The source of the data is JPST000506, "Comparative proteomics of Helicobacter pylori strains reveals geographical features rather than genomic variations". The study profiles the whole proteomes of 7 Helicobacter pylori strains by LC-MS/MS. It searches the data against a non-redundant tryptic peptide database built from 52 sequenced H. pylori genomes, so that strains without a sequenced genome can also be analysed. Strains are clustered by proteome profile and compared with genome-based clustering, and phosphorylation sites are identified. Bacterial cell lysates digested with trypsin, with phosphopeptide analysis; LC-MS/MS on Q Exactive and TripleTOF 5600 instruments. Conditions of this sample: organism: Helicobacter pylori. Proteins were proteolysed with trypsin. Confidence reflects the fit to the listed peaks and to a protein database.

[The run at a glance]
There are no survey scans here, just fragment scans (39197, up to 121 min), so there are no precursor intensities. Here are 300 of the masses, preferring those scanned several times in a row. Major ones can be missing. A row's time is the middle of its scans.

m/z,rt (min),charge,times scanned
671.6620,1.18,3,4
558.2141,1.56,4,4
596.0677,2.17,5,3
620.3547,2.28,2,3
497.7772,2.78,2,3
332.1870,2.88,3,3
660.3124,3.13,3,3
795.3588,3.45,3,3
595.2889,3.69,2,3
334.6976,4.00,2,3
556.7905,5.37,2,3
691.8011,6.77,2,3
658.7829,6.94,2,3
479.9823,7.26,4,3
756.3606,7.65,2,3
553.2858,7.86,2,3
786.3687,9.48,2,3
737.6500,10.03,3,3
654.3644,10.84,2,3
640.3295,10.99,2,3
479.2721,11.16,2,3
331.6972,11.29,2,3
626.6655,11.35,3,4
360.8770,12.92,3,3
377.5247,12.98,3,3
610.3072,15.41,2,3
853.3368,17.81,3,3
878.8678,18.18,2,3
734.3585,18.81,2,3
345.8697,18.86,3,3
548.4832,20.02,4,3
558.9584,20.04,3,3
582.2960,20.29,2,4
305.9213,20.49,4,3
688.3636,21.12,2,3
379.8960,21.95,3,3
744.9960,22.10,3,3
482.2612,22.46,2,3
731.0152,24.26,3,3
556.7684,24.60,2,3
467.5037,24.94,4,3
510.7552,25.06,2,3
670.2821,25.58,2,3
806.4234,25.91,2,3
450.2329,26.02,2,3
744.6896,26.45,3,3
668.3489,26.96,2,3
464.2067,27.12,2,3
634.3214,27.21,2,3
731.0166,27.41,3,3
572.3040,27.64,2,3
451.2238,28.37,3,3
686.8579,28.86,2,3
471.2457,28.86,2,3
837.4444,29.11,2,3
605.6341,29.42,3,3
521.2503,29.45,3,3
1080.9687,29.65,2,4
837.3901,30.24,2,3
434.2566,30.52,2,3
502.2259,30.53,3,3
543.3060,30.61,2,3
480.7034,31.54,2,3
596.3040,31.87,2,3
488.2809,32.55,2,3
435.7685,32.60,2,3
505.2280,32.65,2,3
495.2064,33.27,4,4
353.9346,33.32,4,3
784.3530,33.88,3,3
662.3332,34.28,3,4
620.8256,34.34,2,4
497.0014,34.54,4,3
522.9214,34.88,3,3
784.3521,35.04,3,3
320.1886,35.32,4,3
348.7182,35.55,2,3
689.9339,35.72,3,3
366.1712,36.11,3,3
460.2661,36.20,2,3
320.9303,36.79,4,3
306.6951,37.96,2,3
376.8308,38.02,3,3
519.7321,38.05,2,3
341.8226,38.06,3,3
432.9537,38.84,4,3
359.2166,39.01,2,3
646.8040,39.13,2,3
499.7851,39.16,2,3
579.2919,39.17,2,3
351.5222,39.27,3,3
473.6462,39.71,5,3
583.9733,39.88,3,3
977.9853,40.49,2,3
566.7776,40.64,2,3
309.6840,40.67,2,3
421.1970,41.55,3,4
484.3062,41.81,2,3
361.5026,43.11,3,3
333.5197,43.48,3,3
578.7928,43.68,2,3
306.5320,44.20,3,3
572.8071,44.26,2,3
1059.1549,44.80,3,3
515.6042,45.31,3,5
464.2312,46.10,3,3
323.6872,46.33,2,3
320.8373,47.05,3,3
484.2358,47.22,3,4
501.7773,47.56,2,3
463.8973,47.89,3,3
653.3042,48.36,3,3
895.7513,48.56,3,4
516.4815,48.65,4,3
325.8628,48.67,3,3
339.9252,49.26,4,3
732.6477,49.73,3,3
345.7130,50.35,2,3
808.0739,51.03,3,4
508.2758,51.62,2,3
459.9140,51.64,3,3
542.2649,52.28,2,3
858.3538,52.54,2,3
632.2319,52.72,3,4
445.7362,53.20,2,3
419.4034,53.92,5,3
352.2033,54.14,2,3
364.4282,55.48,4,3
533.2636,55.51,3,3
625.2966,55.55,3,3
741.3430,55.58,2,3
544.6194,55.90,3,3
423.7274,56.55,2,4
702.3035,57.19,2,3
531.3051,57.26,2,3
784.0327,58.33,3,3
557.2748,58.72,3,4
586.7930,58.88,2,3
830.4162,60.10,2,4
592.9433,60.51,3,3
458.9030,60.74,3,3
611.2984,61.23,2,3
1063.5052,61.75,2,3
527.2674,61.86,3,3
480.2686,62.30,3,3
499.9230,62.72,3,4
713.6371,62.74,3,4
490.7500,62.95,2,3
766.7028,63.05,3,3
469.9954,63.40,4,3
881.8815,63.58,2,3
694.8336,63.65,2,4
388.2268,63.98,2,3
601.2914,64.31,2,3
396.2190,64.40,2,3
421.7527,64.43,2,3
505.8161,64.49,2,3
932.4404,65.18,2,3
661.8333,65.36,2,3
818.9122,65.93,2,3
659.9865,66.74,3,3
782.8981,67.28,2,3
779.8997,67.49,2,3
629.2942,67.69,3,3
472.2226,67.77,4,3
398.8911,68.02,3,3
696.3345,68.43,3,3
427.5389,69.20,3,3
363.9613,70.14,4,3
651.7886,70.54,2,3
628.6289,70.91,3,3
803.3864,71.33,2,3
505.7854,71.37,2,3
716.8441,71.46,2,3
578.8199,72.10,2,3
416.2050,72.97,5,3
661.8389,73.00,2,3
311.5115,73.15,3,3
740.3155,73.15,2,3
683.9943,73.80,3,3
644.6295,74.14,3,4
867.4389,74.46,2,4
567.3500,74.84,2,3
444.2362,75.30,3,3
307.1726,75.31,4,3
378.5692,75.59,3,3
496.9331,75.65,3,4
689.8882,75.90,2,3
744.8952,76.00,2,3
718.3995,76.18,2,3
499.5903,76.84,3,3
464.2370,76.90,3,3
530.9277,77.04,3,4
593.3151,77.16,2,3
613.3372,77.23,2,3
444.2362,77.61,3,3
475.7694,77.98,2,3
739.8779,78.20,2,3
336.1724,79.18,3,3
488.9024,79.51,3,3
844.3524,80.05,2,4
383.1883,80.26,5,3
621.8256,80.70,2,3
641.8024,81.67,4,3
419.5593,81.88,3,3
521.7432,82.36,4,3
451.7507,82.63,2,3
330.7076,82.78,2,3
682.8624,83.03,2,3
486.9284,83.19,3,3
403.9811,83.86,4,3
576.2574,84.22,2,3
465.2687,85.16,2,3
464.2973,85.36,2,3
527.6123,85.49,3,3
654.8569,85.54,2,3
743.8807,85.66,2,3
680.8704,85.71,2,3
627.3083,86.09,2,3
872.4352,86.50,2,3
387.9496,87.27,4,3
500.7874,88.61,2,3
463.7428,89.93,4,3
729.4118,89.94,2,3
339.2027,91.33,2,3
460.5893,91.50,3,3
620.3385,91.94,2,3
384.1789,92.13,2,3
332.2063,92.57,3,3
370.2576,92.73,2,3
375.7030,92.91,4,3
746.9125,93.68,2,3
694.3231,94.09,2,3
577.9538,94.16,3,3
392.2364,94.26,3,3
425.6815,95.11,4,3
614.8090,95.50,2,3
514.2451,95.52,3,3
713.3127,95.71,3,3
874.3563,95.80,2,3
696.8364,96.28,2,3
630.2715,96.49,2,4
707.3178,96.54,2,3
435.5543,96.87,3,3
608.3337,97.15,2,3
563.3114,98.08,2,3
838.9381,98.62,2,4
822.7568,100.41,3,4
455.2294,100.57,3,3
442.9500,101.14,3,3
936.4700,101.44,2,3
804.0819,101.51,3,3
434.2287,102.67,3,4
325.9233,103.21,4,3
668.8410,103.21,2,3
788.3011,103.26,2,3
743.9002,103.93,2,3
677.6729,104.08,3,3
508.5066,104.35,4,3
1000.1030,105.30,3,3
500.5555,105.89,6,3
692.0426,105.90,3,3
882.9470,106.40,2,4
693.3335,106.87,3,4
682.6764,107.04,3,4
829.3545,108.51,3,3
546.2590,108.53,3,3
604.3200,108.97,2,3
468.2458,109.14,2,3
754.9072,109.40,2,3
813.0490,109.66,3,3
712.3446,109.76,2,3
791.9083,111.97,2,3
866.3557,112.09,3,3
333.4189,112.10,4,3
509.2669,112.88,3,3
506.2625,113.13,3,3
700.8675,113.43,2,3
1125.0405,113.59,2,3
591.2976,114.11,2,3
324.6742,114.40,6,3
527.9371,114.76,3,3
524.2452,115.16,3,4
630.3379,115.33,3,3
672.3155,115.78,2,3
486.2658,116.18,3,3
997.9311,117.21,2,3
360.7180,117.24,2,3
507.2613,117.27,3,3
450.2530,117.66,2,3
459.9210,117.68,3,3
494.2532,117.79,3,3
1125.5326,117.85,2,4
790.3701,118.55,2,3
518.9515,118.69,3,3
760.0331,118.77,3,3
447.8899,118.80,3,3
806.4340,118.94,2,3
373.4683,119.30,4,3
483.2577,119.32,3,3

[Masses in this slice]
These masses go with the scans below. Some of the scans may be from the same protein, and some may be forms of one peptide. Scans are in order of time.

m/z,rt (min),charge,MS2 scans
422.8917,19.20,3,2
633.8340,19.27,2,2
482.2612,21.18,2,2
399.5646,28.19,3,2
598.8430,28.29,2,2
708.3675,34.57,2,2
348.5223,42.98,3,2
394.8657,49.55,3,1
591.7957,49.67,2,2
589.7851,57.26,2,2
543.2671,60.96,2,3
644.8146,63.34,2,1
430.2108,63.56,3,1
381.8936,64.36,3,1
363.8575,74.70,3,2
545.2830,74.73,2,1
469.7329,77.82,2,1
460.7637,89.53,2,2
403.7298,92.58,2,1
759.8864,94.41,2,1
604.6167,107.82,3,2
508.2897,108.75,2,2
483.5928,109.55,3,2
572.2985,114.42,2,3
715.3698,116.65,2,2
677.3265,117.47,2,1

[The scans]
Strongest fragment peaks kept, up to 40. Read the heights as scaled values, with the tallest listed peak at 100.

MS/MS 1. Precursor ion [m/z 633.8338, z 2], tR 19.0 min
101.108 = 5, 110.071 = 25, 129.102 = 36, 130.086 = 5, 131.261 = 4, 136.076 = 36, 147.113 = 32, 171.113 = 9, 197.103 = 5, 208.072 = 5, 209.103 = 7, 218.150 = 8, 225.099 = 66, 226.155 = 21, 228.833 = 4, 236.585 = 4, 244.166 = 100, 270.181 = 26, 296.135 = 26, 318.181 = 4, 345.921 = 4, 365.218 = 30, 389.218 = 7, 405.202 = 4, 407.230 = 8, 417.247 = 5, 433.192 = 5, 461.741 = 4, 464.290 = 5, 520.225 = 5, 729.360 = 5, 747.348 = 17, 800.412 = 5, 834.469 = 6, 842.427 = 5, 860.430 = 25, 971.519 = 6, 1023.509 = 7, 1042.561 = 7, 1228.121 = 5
Peaks accounted for: [(147.113, "y1"), (244.166, "y2"), (407.230, "y3"), (834.469, "y7"), (971.519, "y8"), (1042.561, "y9"), (225.099, "b2"), (296.135, "b3"), (433.192, "b4"), (520.225, "b5"), (747.348, "b7"), (860.430, "b8"), (1023.509, "b9"), (129.102, "y1-H2O"), (130.086, "y1-NH3"), (226.155, "y2-H2O"), (389.218, "y3-H2O"), (842.427, "b8-H2O"), (197.103, "a2"), (405.202, "a4"), (209.103, "internal HA"), (101.108, "imm(K)"), (110.071, "imm(H)"), (136.076, "imm(Y)")]
Interpretation: SHAHSLNIYPK
Est. probability: 99%
Other possibilities: none
Source protein: Succinyldiaminopimelate transaminase (F7218_07455, A0A7K1P1V2)

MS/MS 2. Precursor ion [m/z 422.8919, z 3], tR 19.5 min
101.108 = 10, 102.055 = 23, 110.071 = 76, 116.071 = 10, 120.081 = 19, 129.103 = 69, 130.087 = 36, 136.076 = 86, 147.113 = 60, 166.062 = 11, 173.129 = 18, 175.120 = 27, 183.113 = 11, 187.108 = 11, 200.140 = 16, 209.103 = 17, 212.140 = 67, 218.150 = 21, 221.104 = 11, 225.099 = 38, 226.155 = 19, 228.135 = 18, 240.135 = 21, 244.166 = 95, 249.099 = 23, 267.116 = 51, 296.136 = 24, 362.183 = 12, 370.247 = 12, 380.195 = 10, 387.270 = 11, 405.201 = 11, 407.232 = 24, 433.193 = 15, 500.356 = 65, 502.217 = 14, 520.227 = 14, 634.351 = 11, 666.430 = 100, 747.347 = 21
The same neutral mass as scan 1, at another charge and at about the same time. Recurring here: that scan's b2, b3, b4, b5, b7, y1, y2 and y3.
Peaks accounted for: [(147.113, "y1"), (244.166, "y2"), (407.232, "y3"), (634.351, "y5"), (225.099, "b2"), (296.136, "b3"), (433.193, "b4"), (520.227, "b5"), (747.347, "b7"), (129.103, "y1-H2O"), (130.087, "y1-NH3"), (226.155, "y2-H2O"), (502.217, "b5-H2O"), (405.201, "a4"), (200.140, "internal LN-CO"), (209.103, "internal HA"), (228.135, "internal LN"), (101.108, "imm(K)"), (110.071, "imm(H)"), (136.076, "imm(Y)")]
Interpretation: SHAHSLNIYPK
Est. probability: 99%
Other possibilities: none
Source protein: Succinyldiaminopimelate transaminase (F7218_07455, A0A7K1P1V2)

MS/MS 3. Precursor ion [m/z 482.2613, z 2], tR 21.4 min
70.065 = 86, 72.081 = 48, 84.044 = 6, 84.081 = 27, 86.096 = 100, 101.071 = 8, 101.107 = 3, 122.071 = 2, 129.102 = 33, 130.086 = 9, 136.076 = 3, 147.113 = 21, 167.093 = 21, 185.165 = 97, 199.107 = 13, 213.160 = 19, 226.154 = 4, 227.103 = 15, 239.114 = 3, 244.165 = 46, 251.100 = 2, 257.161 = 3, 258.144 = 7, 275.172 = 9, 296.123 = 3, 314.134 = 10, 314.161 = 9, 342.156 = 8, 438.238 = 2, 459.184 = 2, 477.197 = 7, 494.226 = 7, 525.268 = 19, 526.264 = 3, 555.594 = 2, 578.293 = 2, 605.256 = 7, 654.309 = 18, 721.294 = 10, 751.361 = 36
Peaks accounted for: [(147.113, "y1"), (275.172, "y2"), (438.238, "y3"), (525.268, "y4"), (654.309, "y5"), (751.361, "y6"), (213.160, "b2"), (129.102, "y1-H2O"), (130.086, "y1-NH3"), (257.161, "y2-H2O"), (258.144, "y2-NH3"), (185.165, "a2"), (199.107, "internal PE-CO"), (227.103, "internal PE"), (296.123, "internal PES-H2O"), (314.134, "internal PES"), (477.197, "internal PESY"), (605.256, "internal PESYQ"), (70.065, "imm(P)"), (72.081, "imm(V)"), (84.044, "imm(E-H2O)"), (84.081, "imm(K-NH3)"), (86.096, "imm(L/I)"), (101.071, "imm(Q)"), (101.107, "imm(K)"), (136.076, "imm(Y)")]
Interpretation: VIPESYQK
Est. probability: 99%
Other possibilities: none
Source protein: a variant or close relative of Neuraminyllactose-binding hemagglutinin (HPATCC43504_01196, A0AAD1G3T1)

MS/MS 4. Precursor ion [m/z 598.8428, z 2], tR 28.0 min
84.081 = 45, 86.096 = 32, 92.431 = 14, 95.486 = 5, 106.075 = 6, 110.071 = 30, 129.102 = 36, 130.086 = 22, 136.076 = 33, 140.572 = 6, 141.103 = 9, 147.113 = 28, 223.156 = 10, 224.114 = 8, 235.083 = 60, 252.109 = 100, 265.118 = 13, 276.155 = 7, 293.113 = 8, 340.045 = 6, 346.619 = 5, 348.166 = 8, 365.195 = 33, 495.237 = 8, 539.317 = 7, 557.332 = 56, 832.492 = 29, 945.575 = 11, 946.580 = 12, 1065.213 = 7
Peaks accounted for: [(147.113, "y1"), (276.155, "y2"), (557.332, "y5"), (832.492, "y7"), (945.575, "y8"), (252.109, "b2"), (365.195, "b3"), (129.102, "y1-H2O"), (130.086, "y1-NH3"), (539.317, "y5-H2O"), (235.083, "b2-NH3"), (348.166, "b3-NH3"), (495.237, "b4-NH3"), (224.114, "a2"), (84.081, "imm(K-NH3)"), (86.096, "imm(L/I)"), (110.071, "imm(H)"), (946.580, "y8 iso1")]
Interpretation: NHIFKPALEK
Est. probability: 99%
Other possibilities: none
Source protein: Phosphoribosylamine--glycine ligase (purD, A0A7K1P0B8)

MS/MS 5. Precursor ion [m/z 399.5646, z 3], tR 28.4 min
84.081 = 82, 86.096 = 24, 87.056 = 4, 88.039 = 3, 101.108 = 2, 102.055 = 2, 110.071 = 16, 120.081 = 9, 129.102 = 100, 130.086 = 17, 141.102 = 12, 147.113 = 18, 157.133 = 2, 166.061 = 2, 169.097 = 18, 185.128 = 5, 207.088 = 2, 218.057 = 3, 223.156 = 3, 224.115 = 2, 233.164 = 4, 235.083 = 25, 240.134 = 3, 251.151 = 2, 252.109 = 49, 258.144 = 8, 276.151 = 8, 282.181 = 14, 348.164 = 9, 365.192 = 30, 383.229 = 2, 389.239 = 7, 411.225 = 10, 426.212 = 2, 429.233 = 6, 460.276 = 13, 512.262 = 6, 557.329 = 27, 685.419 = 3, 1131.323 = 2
The same neutral mass as scan 4, in a different charge state and at about the same time. The peaks in common include scan 4's b2, b3, y1 and y5.
Peaks accounted for: [(147.113, "y1"), (389.239, "y3"), (460.276, "y4"), (557.329, "y5"), (685.419, "y6"), (252.109, "b2"), (365.192, "b3"), (512.262, "b4"), (129.102, "y1-H2O"), (130.086, "y1-NH3"), (258.144, "y2-H2O"), (235.083, "b2-NH3"), (348.164, "b3-NH3"), (87.056, "a1"), (224.115, "a2"), (141.102, "internal PA-CO"), (157.133, "internal AL-CO"), (169.097, "internal PA"), (185.128, "internal AL"), (223.156, "internal HI-CO"), (251.151, "internal HI"), (282.181, "internal PAL"), (411.225, "internal PALE"), (84.081, "imm(K-NH3)"), (86.096, "imm(L/I)"), (101.108, "imm(K)"), (102.055, "imm(E)"), (110.071, "imm(H)"), (120.081, "imm(F)")]
Interpretation: NHIFKPALEK
Est. probability: 99%
Other possibilities: none
Source protein: Phosphoribosylamine--glycine ligase (purD, A0A7K1P0B8)

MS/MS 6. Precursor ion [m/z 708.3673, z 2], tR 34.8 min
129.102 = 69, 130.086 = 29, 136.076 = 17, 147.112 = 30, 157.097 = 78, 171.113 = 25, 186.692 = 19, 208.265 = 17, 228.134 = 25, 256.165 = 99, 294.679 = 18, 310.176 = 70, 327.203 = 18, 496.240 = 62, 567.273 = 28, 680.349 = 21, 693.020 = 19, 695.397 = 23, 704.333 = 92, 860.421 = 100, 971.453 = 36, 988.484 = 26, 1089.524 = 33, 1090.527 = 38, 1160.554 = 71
Peaks accounted for: [(147.112, "y1"), (310.176, "y2"), (496.240, "y4"), (567.273, "y5"), (704.333, "y6"), (860.421, "y8"), (988.484, "y9"), (1089.524, "y10"), (1160.554, "y11"), (157.097, "b2"), (256.165, "b3"), (327.203, "b4"), (130.086, "y1-NH3"), (971.453, "y9-NH3"), (129.102, "a2"), (171.113, "internal VA"), (228.134, "internal GVA"), (136.076, "imm(Y)"), (1090.527, "y10 iso1")]
Interpretation: VGVATQGVHAGEYK
Est. probability: 99%
Other possibilities: none
Source protein: Endopeptidase IV (B0X69_07455, A0A4Y4WRM8)

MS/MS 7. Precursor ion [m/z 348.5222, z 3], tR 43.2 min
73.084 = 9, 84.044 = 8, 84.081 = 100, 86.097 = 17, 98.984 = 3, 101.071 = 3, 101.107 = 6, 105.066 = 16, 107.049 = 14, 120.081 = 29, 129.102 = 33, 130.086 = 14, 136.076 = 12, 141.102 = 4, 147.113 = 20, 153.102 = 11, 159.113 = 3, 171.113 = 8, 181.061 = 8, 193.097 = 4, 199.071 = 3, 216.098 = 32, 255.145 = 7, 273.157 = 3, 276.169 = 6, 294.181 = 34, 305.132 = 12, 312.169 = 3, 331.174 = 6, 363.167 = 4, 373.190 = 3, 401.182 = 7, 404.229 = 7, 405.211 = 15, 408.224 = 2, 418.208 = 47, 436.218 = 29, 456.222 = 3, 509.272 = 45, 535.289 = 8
Peaks accounted for: [(147.113, "y1"), (294.181, "y2"), (509.272, "y4"), (436.218, "b4"), (535.289, "b5"), (129.102, "y1-H2O"), (130.086, "y1-NH3"), (276.169, "y2-H2O"), (404.229, "y3-H2O"), (405.211, "y3-NH3"), (331.174, "b3-H2O"), (418.208, "b4-H2O"), (101.107, "a1"), (408.224, "a4"), (216.098, "internal SQ"), (363.167, "internal SQF"), (84.044, "imm(Q-NH3)"), (84.081, "imm(K-NH3)"), (101.071, "imm(Q)"), (120.081, "imm(F)"), (136.076, "imm(Y)")]
Interpretation: KGYSVSQFK
Est. probability: 99%
Other possibilities: none
Source protein: Neuraminyllactose-binding hemagglutinin (HPATCC43504_01196, A0AAD1G3T1)

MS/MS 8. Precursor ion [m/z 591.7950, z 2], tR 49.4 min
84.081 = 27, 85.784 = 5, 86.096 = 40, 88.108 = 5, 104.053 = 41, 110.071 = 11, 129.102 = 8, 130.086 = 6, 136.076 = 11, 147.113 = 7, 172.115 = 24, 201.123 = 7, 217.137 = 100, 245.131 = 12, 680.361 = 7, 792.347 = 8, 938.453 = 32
Peaks accounted for: [(147.113, "y1"), (680.361, "y5"), (938.453, "y7"), (245.131, "b2"), (129.102, "y1-H2O"), (130.086, "y1-NH3"), (217.137, "a2"), (84.081, "imm(K-NH3)"), (86.096, "imm(L/I)"), (104.053, "imm(M)"), (136.076, "imm(Y)")]
Interpretation: MIEEYRVDK
Est. probability: 90%
Other possibilities: none
Source protein: Acetyl-coenzyme A synthetase (acsA, O25686)

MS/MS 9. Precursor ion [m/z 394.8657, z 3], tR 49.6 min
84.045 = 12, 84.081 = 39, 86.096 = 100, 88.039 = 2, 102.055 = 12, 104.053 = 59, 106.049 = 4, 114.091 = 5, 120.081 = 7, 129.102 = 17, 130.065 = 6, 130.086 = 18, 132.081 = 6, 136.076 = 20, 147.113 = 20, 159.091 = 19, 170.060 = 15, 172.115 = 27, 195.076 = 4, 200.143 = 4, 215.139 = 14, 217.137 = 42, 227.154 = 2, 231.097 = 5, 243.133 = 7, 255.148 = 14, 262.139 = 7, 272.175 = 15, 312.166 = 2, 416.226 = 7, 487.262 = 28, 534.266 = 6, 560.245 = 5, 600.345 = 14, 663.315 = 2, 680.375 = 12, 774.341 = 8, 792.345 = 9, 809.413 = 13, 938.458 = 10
Same neutral mass as scan 8, in a different charge state and at about the same time. Recurring here: that scan's y1, y5 and y7.
Peaks accounted for: [(147.113, "y1"), (262.139, "y2"), (680.375, "y5"), (809.413, "y6"), (938.458, "y7"), (129.102, "y1-H2O"), (130.086, "y1-NH3"), (217.137, "a2"), (215.139, "internal IE-CO"), (243.133, "internal IE"), (534.266, "internal YRVD"), (84.045, "imm(E-H2O)"), (84.081, "imm(K-NH3)"), (86.096, "imm(L/I)"), (88.039, "imm(D)"), (102.055, "imm(E)"), (104.053, "imm(M)"), (136.076, "imm(Y)")]
Interpretation: MIEEYRVDK
Est. probability: 99%
Other possibilities: none
Source protein: Acetyl-coenzyme A synthetase (acsA, O25686)

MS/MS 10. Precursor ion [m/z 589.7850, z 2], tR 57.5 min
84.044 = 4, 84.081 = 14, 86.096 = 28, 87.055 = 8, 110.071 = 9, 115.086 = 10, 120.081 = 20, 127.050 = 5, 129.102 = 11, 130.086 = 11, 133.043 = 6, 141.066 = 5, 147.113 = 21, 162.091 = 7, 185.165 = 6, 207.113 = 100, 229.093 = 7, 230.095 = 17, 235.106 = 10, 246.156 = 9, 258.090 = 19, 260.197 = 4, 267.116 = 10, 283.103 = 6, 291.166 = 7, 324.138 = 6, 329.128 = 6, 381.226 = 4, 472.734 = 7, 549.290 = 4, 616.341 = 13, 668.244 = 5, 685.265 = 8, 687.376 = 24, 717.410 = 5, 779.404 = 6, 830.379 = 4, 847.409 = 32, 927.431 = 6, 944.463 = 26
Peaks accounted for: [(147.113, "y1"), (260.197, "y2"), (616.341, "y5"), (687.376, "y6"), (847.409, "y7"), (944.463, "y8"), (472.734, "y8^2"), (235.106, "b2"), (129.102, "y1-H2O"), (130.086, "y1-NH3"), (830.379, "y7-NH3"), (927.431, "y8-NH3"), (207.113, "a2"), (229.093, "internal NN"), (230.095, "internal PC(cam)-CO"), (258.090, "internal PC(cam)"), (329.128, "internal PC(cam)A"), (84.044, "imm(Q-NH3)"), (84.081, "imm(K-NH3)"), (86.096, "imm(L/I)"), (87.055, "imm(N)"), (120.081, "imm(F)"), (133.043, "imm(C(cam))")]
Interpretation: SFPC(cam)ANNQIK
Est. probability: 99%
Other possibilities: none
Source protein: D-3-phosphoglycerate dehydrogenase (B0X64_05685, A0A2A6UXH4)

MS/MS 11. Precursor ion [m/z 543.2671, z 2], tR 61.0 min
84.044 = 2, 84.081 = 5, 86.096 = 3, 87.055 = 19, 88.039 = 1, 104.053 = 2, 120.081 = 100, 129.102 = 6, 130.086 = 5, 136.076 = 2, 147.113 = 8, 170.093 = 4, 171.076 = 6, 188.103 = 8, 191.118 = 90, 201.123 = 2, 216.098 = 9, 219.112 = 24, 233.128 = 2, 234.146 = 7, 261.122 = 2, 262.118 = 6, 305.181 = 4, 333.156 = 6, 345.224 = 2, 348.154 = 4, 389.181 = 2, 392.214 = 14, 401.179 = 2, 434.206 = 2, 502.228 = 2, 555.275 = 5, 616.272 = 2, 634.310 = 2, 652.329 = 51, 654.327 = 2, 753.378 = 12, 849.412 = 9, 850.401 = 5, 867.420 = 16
Peaks accounted for: [(147.113, "y1"), (234.146, "y2"), (305.181, "y3"), (392.214, "y4"), (555.275, "y5"), (652.329, "y6"), (753.378, "y7"), (867.420, "y8"), (219.112, "b2"), (333.156, "b3"), (434.206, "b4"), (129.102, "y1-H2O"), (130.086, "y1-NH3"), (849.412, "y8-H2O"), (850.401, "y8-NH3"), (191.118, "a2"), (188.103, "internal NT-CO"), (216.098, "internal NT"), (233.128, "internal PY-CO"), (261.122, "internal PY"), (262.118, "internal FN"), (348.154, "internal PYS"), (84.081, "imm(K-NH3)"), (87.055, "imm(N)"), (120.081, "imm(F)"), (136.076, "imm(Y)")]
Interpretation: AFNTPYSASK
Est. probability: 99%
Other possibilities: none
Source protein: Membrane protein insertase YidC (yidC, A0ABD7CEQ5)

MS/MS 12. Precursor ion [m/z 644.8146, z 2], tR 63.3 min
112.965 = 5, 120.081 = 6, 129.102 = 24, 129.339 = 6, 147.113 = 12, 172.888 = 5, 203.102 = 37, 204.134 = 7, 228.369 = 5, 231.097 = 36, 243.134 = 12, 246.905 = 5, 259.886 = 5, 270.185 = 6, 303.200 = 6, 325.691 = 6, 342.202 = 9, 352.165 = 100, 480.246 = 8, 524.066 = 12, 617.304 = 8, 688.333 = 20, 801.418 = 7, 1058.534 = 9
Peaks accounted for: [(147.113, "y1"), (480.246, "y4"), (617.304, "y5"), (688.333, "y6"), (801.418, "y7"), (1058.534, "y9"), (231.097, "b2"), (129.102, "y1-H2O"), (203.102, "a2"), (120.081, "imm(F)")]
Interpretation: TEEQIAHDAFK
Est. probability: 99%
Other possibilities: none
Source protein: Glycosyltransferase family 8 protein (HG562_05355, A0AAE7P6K4)

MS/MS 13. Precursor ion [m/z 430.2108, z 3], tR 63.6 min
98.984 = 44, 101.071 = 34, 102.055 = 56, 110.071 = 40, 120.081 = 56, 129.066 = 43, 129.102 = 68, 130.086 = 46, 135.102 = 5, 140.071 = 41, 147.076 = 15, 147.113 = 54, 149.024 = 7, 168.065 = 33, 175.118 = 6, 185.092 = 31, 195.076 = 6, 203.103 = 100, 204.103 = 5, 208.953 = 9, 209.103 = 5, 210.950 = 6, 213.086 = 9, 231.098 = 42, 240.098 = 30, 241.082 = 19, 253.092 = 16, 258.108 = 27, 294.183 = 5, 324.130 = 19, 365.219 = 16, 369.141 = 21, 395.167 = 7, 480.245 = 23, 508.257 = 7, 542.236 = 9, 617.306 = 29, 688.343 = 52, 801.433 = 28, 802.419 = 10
Same neutral mass as scan 12, at another charge and at about the same time. Recurring here: scan 12's b2, y1, y4, y5, y6 and y7.
Peaks accounted for: [(147.113, "y1"), (294.183, "y2"), (365.219, "y3"), (480.245, "y4"), (617.306, "y5"), (688.343, "y6"), (801.433, "y7"), (231.098, "b2"), (129.102, "y1-H2O"), (130.086, "y1-NH3"), (213.086, "b2-H2O"), (203.103, "a2"), (209.103, "internal AH"), (240.098, "internal EQ-H2O"), (253.092, "internal HD"), (258.108, "internal EQ"), (324.130, "internal AHD"), (395.167, "internal AHDA"), (101.071, "imm(Q)"), (102.055, "imm(E)"), (110.071, "imm(H)"), (120.081, "imm(F)")]
Interpretation: TEEQIAHDAFK
Est. probability: 99%
Other possibilities: none
Source protein: Glycosyltransferase family 8 protein (HG562_05355, A0AAE7P6K4)

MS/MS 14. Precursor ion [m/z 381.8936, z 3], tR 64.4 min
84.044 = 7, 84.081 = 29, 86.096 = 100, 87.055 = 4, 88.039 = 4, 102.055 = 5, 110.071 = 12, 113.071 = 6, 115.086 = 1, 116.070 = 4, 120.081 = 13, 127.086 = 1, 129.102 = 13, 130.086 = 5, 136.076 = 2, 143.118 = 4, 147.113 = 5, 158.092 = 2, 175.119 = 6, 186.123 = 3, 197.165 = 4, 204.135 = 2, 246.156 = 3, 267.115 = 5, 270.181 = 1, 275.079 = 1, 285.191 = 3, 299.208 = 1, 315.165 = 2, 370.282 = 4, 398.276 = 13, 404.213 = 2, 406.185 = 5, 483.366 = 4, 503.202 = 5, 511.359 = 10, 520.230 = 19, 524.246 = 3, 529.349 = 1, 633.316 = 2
Peaks accounted for: [(175.119, "y1"), (246.156, "y2"), (406.185, "y3"), (520.230, "y4"), (633.316, "y5"), (186.123, "b2"), (285.191, "b3"), (398.276, "b4"), (511.359, "b5"), (158.092, "y1-NH3"), (503.202, "y4-NH3"), (370.282, "a4"), (483.366, "a5"), (270.181, "internal GVI"), (275.079, "internal NC(cam)"), (84.081, "imm(K-NH3)"), (86.096, "imm(L/I)"), (87.055, "imm(N)")]
Interpretation: KGVILINC(cam)AR
Est. probability: 50%
Other possibilities: KGVILLNC(cam)AR (prob. 50%)
The sequence fits with Ile and with Leu.
Source protein: D-3-phosphoglycerate dehydrogenase (B0X64_05685, A0A2A6UXH4)

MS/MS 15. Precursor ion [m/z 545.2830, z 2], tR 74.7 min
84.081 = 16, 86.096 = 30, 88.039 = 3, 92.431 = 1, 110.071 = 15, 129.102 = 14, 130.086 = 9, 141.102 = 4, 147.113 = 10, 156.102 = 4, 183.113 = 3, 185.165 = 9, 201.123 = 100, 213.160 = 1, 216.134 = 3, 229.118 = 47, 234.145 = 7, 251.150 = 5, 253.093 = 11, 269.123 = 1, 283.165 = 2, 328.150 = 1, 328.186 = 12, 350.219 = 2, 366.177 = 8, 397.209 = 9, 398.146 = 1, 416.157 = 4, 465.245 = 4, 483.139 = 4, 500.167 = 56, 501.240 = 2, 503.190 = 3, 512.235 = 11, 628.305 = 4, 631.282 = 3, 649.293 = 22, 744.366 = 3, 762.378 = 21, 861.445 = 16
Peaks accounted for: [(147.113, "y1"), (234.145, "y2"), (397.209, "y3"), (512.235, "y4"), (649.293, "y5"), (762.378, "y6"), (861.445, "y7"), (229.118, "b2"), (328.186, "b3"), (129.102, "y1-H2O"), (130.086, "y1-NH3"), (216.134, "y2-H2O"), (631.282, "y5-H2O"), (744.366, "y6-H2O"), (88.039, "a1"), (201.123, "a2"), (185.165, "internal IV-CO"), (213.160, "internal IV"), (251.150, "internal LH"), (253.093, "internal HD"), (350.219, "internal VLH"), (366.177, "internal LHD"), (416.157, "internal HDY"), (465.245, "internal VLHD"), (503.190, "internal HDYS"), (84.081, "imm(K-NH3)"), (86.096, "imm(L/I)"), (110.071, "imm(H)")]
Interpretation: DIVLHDYSK
Est. probability: 99%
Other possibilities: none
Source protein: D-3-phosphoglycerate dehydrogenase (B0X64_05685, A0A2A6UXH4)

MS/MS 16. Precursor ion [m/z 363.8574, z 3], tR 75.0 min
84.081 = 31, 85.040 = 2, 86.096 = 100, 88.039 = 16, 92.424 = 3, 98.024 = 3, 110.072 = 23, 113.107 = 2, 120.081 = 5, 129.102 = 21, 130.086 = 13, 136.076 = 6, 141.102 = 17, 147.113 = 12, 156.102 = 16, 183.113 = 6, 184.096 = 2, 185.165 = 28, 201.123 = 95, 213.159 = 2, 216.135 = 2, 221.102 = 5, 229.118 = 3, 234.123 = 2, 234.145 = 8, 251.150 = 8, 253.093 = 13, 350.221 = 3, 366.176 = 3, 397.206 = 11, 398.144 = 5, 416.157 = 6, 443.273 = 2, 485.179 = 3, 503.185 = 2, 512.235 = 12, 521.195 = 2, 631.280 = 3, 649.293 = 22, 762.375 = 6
The same neutral mass as scan 15, in a different charge state and at about the same time. Recurring here: scan 15's b2, y1, y2, y3, y4, y5 and y6.
Peaks accounted for: [(147.113, "y1"), (234.145, "y2"), (397.206, "y3"), (512.235, "y4"), (649.293, "y5"), (762.375, "y6"), (229.118, "b2"), (129.102, "y1-H2O"), (130.086, "y1-NH3"), (216.135, "y2-H2O"), (631.280, "y5-H2O"), (88.039, "a1"), (201.123, "a2"), (185.165, "internal IV-CO"), (213.159, "internal IV"), (251.150, "internal LH"), (253.093, "internal HD"), (350.221, "internal VLH"), (366.176, "internal LHD"), (416.157, "internal HDY"), (503.185, "internal HDYS"), (84.081, "imm(K-NH3)"), (86.096, "imm(L/I)"), (110.072, "imm(H)"), (136.076, "imm(Y)")]
Interpretation: DIVLHDYSK
Est. probability: 99%
Other possibilities: none
Source protein: D-3-phosphoglycerate dehydrogenase (B0X64_05685, A0A2A6UXH4)

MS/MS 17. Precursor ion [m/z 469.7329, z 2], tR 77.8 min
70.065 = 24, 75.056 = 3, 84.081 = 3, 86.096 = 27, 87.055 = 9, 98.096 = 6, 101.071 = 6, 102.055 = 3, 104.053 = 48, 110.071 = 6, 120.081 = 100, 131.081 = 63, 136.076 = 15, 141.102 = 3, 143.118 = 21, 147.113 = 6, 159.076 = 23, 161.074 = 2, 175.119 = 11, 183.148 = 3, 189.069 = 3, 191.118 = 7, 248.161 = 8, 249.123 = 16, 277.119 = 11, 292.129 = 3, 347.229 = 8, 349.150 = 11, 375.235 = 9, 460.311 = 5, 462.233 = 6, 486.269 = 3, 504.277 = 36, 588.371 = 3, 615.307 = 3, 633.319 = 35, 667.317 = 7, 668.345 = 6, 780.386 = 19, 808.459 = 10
Peaks accounted for: [(175.119, "y1"), (375.235, "y3"), (504.277, "y4"), (633.319, "y5"), (780.386, "y6"), (159.076, "b2"), (486.269, "y4-H2O"), (615.307, "y5-H2O"), (131.081, "a2"), (249.123, "internal FE-CO"), (277.119, "internal FE"), (86.096, "imm(L/I)"), (102.055, "imm(E)"), (120.081, "imm(F)")]
Interpretation: SAFEESLR
Est. probability: 99%
Other possibilities: none
Source protein: Succinyldiaminopimelate transaminase (F7218_07455, A0A7K1P1V2)

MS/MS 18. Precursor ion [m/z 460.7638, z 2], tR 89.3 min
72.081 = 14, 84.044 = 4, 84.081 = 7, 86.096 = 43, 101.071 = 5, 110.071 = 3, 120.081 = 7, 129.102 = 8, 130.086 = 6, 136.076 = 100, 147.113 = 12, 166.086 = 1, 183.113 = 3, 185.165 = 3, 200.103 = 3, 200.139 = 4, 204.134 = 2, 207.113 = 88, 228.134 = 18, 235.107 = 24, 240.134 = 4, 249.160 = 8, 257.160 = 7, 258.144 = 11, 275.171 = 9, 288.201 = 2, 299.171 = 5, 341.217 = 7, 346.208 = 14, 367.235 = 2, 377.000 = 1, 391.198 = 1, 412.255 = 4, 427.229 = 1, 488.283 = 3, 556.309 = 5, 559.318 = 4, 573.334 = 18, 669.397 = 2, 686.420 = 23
Peaks accounted for: [(147.113, "y1"), (275.171, "y2"), (346.208, "y3"), (573.334, "y5"), (686.420, "y6"), (235.107, "b2"), (129.102, "y1-H2O"), (130.086, "y1-NH3"), (257.160, "y2-H2O"), (258.144, "y2-NH3"), (556.309, "y5-NH3"), (669.397, "y6-NH3"), (207.113, "a2"), (200.103, "internal AQ"), (200.139, "internal LN-CO"), (228.134, "internal LN"), (299.171, "internal NLA"), (341.217, "internal LNL"), (391.198, "internal YLN"), (412.255, "internal LNLA"), (427.229, "internal NLAQ"), (84.044, "imm(Q-NH3)"), (84.081, "imm(K-NH3)"), (86.096, "imm(L/I)"), (101.071, "imm(Q)"), (136.076, "imm(Y)")]
Interpretation: AYLNLAQK
Est. probability: 98%
Other possibilities: none
Source protein: D-3-phosphoglycerate dehydrogenase (B0X64_05685, A0A2A6UXH4)

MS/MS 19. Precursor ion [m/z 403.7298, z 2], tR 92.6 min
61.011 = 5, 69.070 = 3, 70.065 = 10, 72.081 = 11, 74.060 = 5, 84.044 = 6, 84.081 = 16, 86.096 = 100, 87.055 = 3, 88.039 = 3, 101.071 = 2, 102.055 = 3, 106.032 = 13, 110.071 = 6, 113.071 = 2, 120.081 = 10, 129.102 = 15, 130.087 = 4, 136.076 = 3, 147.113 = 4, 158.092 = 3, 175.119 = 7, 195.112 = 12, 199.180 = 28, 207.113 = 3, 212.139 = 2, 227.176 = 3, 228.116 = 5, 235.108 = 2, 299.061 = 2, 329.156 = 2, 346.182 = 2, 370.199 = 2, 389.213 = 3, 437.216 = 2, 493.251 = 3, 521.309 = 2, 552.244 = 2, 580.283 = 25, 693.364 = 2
Peaks accounted for: [(175.119, "y1"), (346.182, "y3"), (493.251, "y4"), (580.283, "y5"), (693.364, "y6"), (227.176, "b2"), (158.092, "y1-NH3"), (329.156, "y3-NH3"), (199.180, "a2"), (207.113, "internal SF-CO"), (235.108, "internal SF"), (86.096, "imm(L/I)"), (87.055, "imm(N)"), (120.081, "imm(F)")]
Interpretation: LISFNGR
Est. probability: 98%
Other possibilities: none
Source protein: 3'-5' exonuclease (AA973_03205, A0A1A9HBB8)

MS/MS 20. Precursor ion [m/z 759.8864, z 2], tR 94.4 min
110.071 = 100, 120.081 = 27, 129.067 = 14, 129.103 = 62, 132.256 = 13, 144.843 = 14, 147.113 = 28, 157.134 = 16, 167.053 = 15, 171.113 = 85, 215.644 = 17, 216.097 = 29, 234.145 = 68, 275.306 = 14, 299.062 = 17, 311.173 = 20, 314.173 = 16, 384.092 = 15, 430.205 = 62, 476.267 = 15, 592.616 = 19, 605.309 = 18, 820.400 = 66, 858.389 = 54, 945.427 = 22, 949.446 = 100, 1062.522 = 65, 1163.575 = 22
Peaks accounted for: [(147.113, "y1"), (234.145, "y2"), (476.267, "y4"), (605.309, "y5"), (820.400, "y7"), (949.446, "y8"), (1062.522, "y9"), (1163.575, "y10"), (171.113, "b2"), (129.103, "y1-H2O"), (129.067, "internal GA"), (216.097, "internal NT")]
Interpretation: IGANTLESQEEISK
Est. probability: 99%
Other possibilities: none
Source protein: D-3-phosphoglycerate dehydrogenase (B0X64_05685, A0A2A6UXH4)

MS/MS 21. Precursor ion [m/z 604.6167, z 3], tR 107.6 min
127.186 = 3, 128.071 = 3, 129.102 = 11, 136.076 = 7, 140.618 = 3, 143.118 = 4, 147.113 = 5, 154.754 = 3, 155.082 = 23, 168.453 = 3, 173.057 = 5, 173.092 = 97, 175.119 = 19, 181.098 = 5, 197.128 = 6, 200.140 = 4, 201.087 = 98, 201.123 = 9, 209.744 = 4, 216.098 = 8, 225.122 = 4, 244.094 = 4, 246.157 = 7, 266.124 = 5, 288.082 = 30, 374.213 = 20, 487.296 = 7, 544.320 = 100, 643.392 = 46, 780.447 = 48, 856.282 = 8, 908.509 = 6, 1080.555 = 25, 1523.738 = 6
Peaks accounted for: [(175.119, "y1"), (246.157, "y2"), (374.213, "y3"), (487.296, "y4"), (544.320, "y5"), (643.392, "y6"), (780.447, "y7"), (908.509, "y8"), (1080.555, "y10"), (201.087, "b2"), (173.092, "a2"), (173.057, "internal DG"), (216.098, "internal DQ-CO"), (244.094, "internal DQ"), (266.124, "internal QH"), (288.082, "internal DGD")]
Interpretation: AEIDGDMGDQHVGLQAR
Est. probability: 99%
Other possibilities: none
Source protein: Protein RecA (recA, P42445)

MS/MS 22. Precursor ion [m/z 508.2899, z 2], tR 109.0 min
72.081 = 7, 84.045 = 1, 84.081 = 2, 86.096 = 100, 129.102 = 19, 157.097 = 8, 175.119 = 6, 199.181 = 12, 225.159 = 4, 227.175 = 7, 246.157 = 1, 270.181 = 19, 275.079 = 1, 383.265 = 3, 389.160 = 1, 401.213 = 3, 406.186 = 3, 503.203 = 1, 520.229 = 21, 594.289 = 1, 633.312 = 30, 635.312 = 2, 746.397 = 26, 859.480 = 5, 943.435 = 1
Peaks accounted for: [(175.119, "y1"), (246.157, "y2"), (406.186, "y3"), (520.229, "y4"), (633.312, "y5"), (746.397, "y6"), (859.480, "y7"), (157.097, "b2"), (270.181, "b3"), (383.265, "b4"), (389.160, "y3-NH3"), (503.203, "y4-NH3"), (129.102, "a2"), (199.181, "internal IL-CO"), (227.175, "internal IL"), (275.079, "internal NC(cam)"), (72.081, "imm(V)"), (86.096, "imm(L/I)")]
Interpretation: GVILINC(cam)AR
Est. probability: 50%
Other possibilities: GVILLNC(cam)AR (prob. 50%)
The sequence fits with Ile and with Leu.
Source protein: D-3-phosphoglycerate dehydrogenase (B0X64_05685, A0A2A6UXH4)

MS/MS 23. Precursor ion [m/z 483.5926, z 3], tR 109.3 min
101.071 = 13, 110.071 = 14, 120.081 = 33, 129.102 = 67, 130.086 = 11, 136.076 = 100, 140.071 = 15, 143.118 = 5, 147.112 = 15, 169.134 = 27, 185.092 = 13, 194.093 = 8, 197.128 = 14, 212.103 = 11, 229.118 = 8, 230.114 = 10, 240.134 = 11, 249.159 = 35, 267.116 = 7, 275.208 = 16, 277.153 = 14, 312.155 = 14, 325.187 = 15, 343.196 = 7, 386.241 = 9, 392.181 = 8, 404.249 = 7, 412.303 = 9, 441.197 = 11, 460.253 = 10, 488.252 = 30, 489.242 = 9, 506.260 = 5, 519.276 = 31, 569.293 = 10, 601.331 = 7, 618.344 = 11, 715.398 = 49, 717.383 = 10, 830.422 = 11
Peaks accounted for: [(147.112, "y1"), (275.208, "y2"), (404.249, "y3"), (519.276, "y4"), (618.344, "y5"), (715.398, "y6"), (830.422, "y7"), (230.114, "b2"), (343.196, "b3"), (506.260, "b4"), (129.102, "y1-H2O"), (130.086, "y1-NH3"), (386.241, "y3-H2O"), (212.103, "b2-H2O"), (325.187, "b3-H2O"), (488.252, "b4-H2O"), (601.331, "b5-H2O"), (101.071, "a1"), (169.134, "internal PV-CO"), (197.128, "internal PV"), (229.118, "internal ID"), (249.159, "internal LY-CO"), (277.153, "internal LY"), (312.155, "internal DPV"), (392.181, "internal YID"), (441.197, "internal PVDE"), (569.293, "internal PVDEK"), (136.076, "imm(Y)")]
Interpretation: QTLYIDPVDEKK
Est. probability: 99%
Other possibilities: none
Source protein: Phosphoribosylamine--glycine ligase (purD, A0A7K1P0B8)

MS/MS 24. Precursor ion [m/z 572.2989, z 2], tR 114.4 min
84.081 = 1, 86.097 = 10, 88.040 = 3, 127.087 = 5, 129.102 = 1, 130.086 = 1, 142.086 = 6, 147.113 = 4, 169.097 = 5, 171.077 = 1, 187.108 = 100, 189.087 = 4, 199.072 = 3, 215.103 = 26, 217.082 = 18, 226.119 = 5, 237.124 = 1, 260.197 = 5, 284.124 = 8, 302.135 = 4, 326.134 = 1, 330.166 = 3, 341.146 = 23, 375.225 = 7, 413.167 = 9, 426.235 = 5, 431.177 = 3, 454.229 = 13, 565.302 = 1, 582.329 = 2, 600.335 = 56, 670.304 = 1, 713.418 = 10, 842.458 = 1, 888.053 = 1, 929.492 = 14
Peaks accounted for: [(147.113, "y1"), (260.197, "y2"), (375.225, "y3"), (600.335, "y5"), (713.418, "y6"), (842.458, "y7"), (929.492, "y8"), (215.103, "b2"), (302.135, "b3"), (431.177, "b4"), (129.102, "y1-H2O"), (130.086, "y1-NH3"), (582.329, "y5-H2O"), (284.124, "b3-H2O"), (413.167, "b4-H2O"), (88.040, "a1"), (187.108, "a2"), (189.087, "internal SE-CO"), (199.072, "internal SE-H2O"), (217.082, "internal SE"), (226.119, "internal PQ"), (330.166, "internal SEI"), (341.146, "internal PQD"), (454.229, "internal IPQD"), (84.081, "imm(K-NH3)"), (86.097, "imm(L/I)")]
Interpretation: DVSEIPQDIK
Est. probability: 99%
Other possibilities: none
Source protein: a variant or close relative of Neuraminyllactose-binding hemagglutinin (HPATCC43504_01196, A0AAD1G3T1)

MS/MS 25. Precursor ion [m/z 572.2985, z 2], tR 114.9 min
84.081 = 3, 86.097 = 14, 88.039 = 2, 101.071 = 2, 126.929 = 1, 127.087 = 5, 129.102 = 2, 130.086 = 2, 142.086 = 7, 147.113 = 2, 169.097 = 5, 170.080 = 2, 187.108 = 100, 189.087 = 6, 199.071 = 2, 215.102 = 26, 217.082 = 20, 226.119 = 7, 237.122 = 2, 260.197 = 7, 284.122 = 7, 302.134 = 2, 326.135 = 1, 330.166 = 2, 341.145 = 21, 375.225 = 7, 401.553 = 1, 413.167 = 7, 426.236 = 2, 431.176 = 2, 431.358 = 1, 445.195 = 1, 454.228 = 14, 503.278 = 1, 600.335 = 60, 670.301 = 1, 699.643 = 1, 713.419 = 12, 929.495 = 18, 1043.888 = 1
The same precursor as scan 24. Recurring here: that scan's b3, b4, y1, y2, y3, y5, y6 and y8.
Peaks accounted for: [(147.113, "y1"), (260.197, "y2"), (375.225, "y3"), (503.278, "y4"), (600.335, "y5"), (713.419, "y6"), (929.495, "y8"), (215.102, "b2"), (302.134, "b3"), (431.176, "b4"), (129.102, "y1-H2O"), (130.086, "y1-NH3"), (284.122, "b3-H2O"), (413.167, "b4-H2O"), (88.039, "a1"), (187.108, "a2"), (189.087, "internal SE-CO"), (199.071, "internal SE-H2O"), (217.082, "internal SE"), (226.119, "internal PQ"), (330.166, "internal SEI"), (341.145, "internal PQD"), (454.228, "internal IPQD"), (84.081, "imm(K-NH3)"), (86.097, "imm(L/I)"), (101.071, "imm(Q)")]
Interpretation: DVSEIPQDIK
Est. probability: 99%
Other possibilities: none
Source protein: a variant or close relative of Neuraminyllactose-binding hemagglutinin (HPATCC43504_01196, A0AAD1G3T1)

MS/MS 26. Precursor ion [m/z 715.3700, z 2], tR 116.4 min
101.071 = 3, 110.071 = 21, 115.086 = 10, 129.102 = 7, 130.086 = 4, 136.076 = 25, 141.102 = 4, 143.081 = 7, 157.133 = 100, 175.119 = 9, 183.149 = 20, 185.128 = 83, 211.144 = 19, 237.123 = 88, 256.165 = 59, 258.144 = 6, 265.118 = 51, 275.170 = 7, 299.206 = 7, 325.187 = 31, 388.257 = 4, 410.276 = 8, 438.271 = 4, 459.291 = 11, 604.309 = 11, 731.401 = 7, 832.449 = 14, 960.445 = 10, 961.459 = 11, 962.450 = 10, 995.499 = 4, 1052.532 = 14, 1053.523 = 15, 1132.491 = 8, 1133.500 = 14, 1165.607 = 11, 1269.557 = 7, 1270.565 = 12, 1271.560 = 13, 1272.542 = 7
Peaks accounted for: [(275.170, "y2"), (388.257, "y3"), (459.291, "y4"), (731.401, "y7"), (832.449, "y8"), (1052.532, "y10"), (1165.607, "y11"), (265.118, "b2"), (129.102, "y1-H2O"), (130.086, "y1-NH3"), (258.144, "y2-NH3"), (237.123, "a2"), (101.071, "imm(Q)"), (136.076, "imm(Y)")]
Interpretation: TYLGYTSANAIQK
Est. probability: 99%
Other possibilities: none
Source protein: Succinyldiaminopimelate transaminase (F7218_07455, A0A7K1P1V2)

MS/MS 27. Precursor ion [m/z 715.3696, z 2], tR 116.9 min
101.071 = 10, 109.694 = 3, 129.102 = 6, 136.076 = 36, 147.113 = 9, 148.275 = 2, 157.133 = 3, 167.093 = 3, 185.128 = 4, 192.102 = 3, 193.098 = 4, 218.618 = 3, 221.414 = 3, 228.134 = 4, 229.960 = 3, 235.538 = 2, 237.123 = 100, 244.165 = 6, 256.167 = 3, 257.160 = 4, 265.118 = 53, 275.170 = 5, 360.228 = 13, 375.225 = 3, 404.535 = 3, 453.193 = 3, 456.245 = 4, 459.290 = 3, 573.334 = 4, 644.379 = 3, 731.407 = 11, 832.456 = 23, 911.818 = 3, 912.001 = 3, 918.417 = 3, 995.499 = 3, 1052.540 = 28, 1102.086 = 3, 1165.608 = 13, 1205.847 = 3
Same precursor as scan 26. Shared peaks include scan 26's b2, y2, y4, y7, y8, y10 and y11.
Peaks accounted for: [(147.113, "y1"), (275.170, "y2"), (459.290, "y4"), (573.334, "y5"), (644.379, "y6"), (731.407, "y7"), (832.456, "y8"), (995.499, "y9"), (1052.540, "y10"), (1165.608, "y11"), (265.118, "b2"), (129.102, "y1-H2O"), (257.160, "y2-H2O"), (237.123, "a2"), (157.133, "internal AI-CO"), (185.128, "internal AI"), (101.071, "imm(Q)"), (136.076, "imm(Y)")]
Interpretation: TYLGYTSANAIQK
Est. probability: 99%
Other possibilities: none
Source protein: Succinyldiaminopimelate transaminase (F7218_07455, A0A7K1P1V2)

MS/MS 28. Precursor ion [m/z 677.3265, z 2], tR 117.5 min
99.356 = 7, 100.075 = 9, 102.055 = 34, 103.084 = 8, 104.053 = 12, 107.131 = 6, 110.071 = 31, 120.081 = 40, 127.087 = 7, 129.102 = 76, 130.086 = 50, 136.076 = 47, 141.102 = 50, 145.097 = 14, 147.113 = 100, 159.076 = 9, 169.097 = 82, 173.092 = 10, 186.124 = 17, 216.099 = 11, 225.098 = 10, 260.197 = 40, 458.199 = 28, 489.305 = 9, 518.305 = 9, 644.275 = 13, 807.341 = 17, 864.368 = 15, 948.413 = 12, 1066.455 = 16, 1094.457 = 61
Peaks accounted for: [(147.113, "y1"), (260.197, "y2"), (458.199, "b3"), (644.275, "b4"), (807.341, "b5"), (864.368, "b6"), (1094.457, "b8"), (129.102, "y1-H2O"), (130.086, "y1-NH3"), (1066.455, "a8"), (159.076, "internal GT"), (102.055, "imm(E)"), (136.076, "imm(Y)")]
Interpretation: (cam)-REDWYGTELK
Est. probability: 35%
Other possibilities: RE(cam)DWYGTELK (prob. 20%); RED(cam)WYGTELK (prob. 15%)
Positional isomers that this scan does not fully resolve.
Source protein: D-3-phosphoglycerate dehydrogenase (B0X64_05685, A0A2A6UXH4), if the peptide is right

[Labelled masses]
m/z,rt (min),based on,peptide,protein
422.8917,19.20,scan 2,SHAHSLNIYPK,Succinyldiaminopimelate transaminase (A0A7K1P1V2)
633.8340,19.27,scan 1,SHAHSLNIYPK,Succinyldiaminopimelate transaminase (A0A7K1P1V2)
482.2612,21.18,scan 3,VIPESYQK,a variant or close relative of Neuraminyllactose-binding hemagglutinin (A0AAD1G3T1)
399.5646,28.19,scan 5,NHIFKPALEK,purD
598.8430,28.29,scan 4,NHIFKPALEK,purD
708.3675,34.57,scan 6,VGVATQGVHAGEYK,Endopeptidase IV (A0A4Y4WRM8)
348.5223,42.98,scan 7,KGYSVSQFK,Neuraminyllactose-binding hemagglutinin (A0AAD1G3T1)
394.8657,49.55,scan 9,MIEEYRVDK,acsA
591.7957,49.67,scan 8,MIEEYRVDK,acsA
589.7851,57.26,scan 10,SFPC(cam)ANNQIK,D-3-phosphoglycerate dehydrogenase (A0A2A6UXH4)
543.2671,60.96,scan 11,AFNTPYSASK,yidC
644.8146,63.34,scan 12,TEEQIAHDAFK,Glycosyltransferase family 8 protein (A0AAE7P6K4)
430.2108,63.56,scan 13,TEEQIAHDAFK,Glycosyltransferase family 8 protein (A0AAE7P6K4)
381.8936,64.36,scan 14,KGVILINC(cam)AR (I or L uncertain),D-3-phosphoglycerate dehydrogenase (A0A2A6UXH4)
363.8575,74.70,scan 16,DIVLHDYSK,D-3-phosphoglycerate dehydrogenase (A0A2A6UXH4)
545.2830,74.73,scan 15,DIVLHDYSK,D-3-phosphoglycerate dehydrogenase (A0A2A6UXH4)
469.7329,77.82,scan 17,SAFEESLR,Succinyldiaminopimelate transaminase (A0A7K1P1V2)
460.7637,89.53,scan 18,AYLNLAQK,D-3-phosphoglycerate dehydrogenase (A0A2A6UXH4)
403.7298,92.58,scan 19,LISFNGR,3'-5' exonuclease (A0A1A9HBB8)
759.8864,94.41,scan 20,IGANTLESQEEISK,D-3-phosphoglycerate dehydrogenase (A0A2A6UXH4)
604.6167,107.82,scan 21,AEIDGDMGDQHVGLQAR,recA
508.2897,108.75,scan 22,GVILINC(cam)AR (I or L uncertain),D-3-phosphoglycerate dehydrogenase (A0A2A6UXH4)
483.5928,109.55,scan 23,QTLYIDPVDEKK,purD
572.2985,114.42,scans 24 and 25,DVSEIPQDIK,a variant or close relative of Neuraminyllactose-binding hemagglutinin (A0AAD1G3T1)
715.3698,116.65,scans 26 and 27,TYLGYTSANAIQK,Succinyldiaminopimelate transaminase (A0A7K1P1V2)
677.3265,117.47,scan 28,(cam)-REDWYGTELK (only a guess),"D-3-phosphoglycerate dehydrogenase (A0A2A6UXH4), if the peptide is right"

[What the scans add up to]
- Scans 1, 2, 17, 26 and 27: 3 peptides of Succinyldiaminopimelate transaminase (F7218_07455, A0A7K1P1V2). These scans cover residues 46-64 and 257-269 of its 375 residues.
- Scans 3, 7, 24 and 25: 3 peptides of Neuraminyllactose-binding hemagglutinin (HPATCC43504_01196, A0AAD1G3T1) or of its close relatives.
- Scans 4, 5 and 23: 2 peptides of Phosphoribosylamine--glycine ligase (purD, A0A7K1P0B8). These scans cover residues 242-251 and 345-356 of its 424 residues.
- Scans 10, 14, 15, 16, 18, 20 and 22: 6 peptides of D-3-phosphoglycerate dehydrogenase (B0X64_05685, A0A2A6UXH4). These scans cover residues 23-31, 116-125, 224-233, 281-294 and 326-333 of its 524 residues. Scan 28 may belong here too.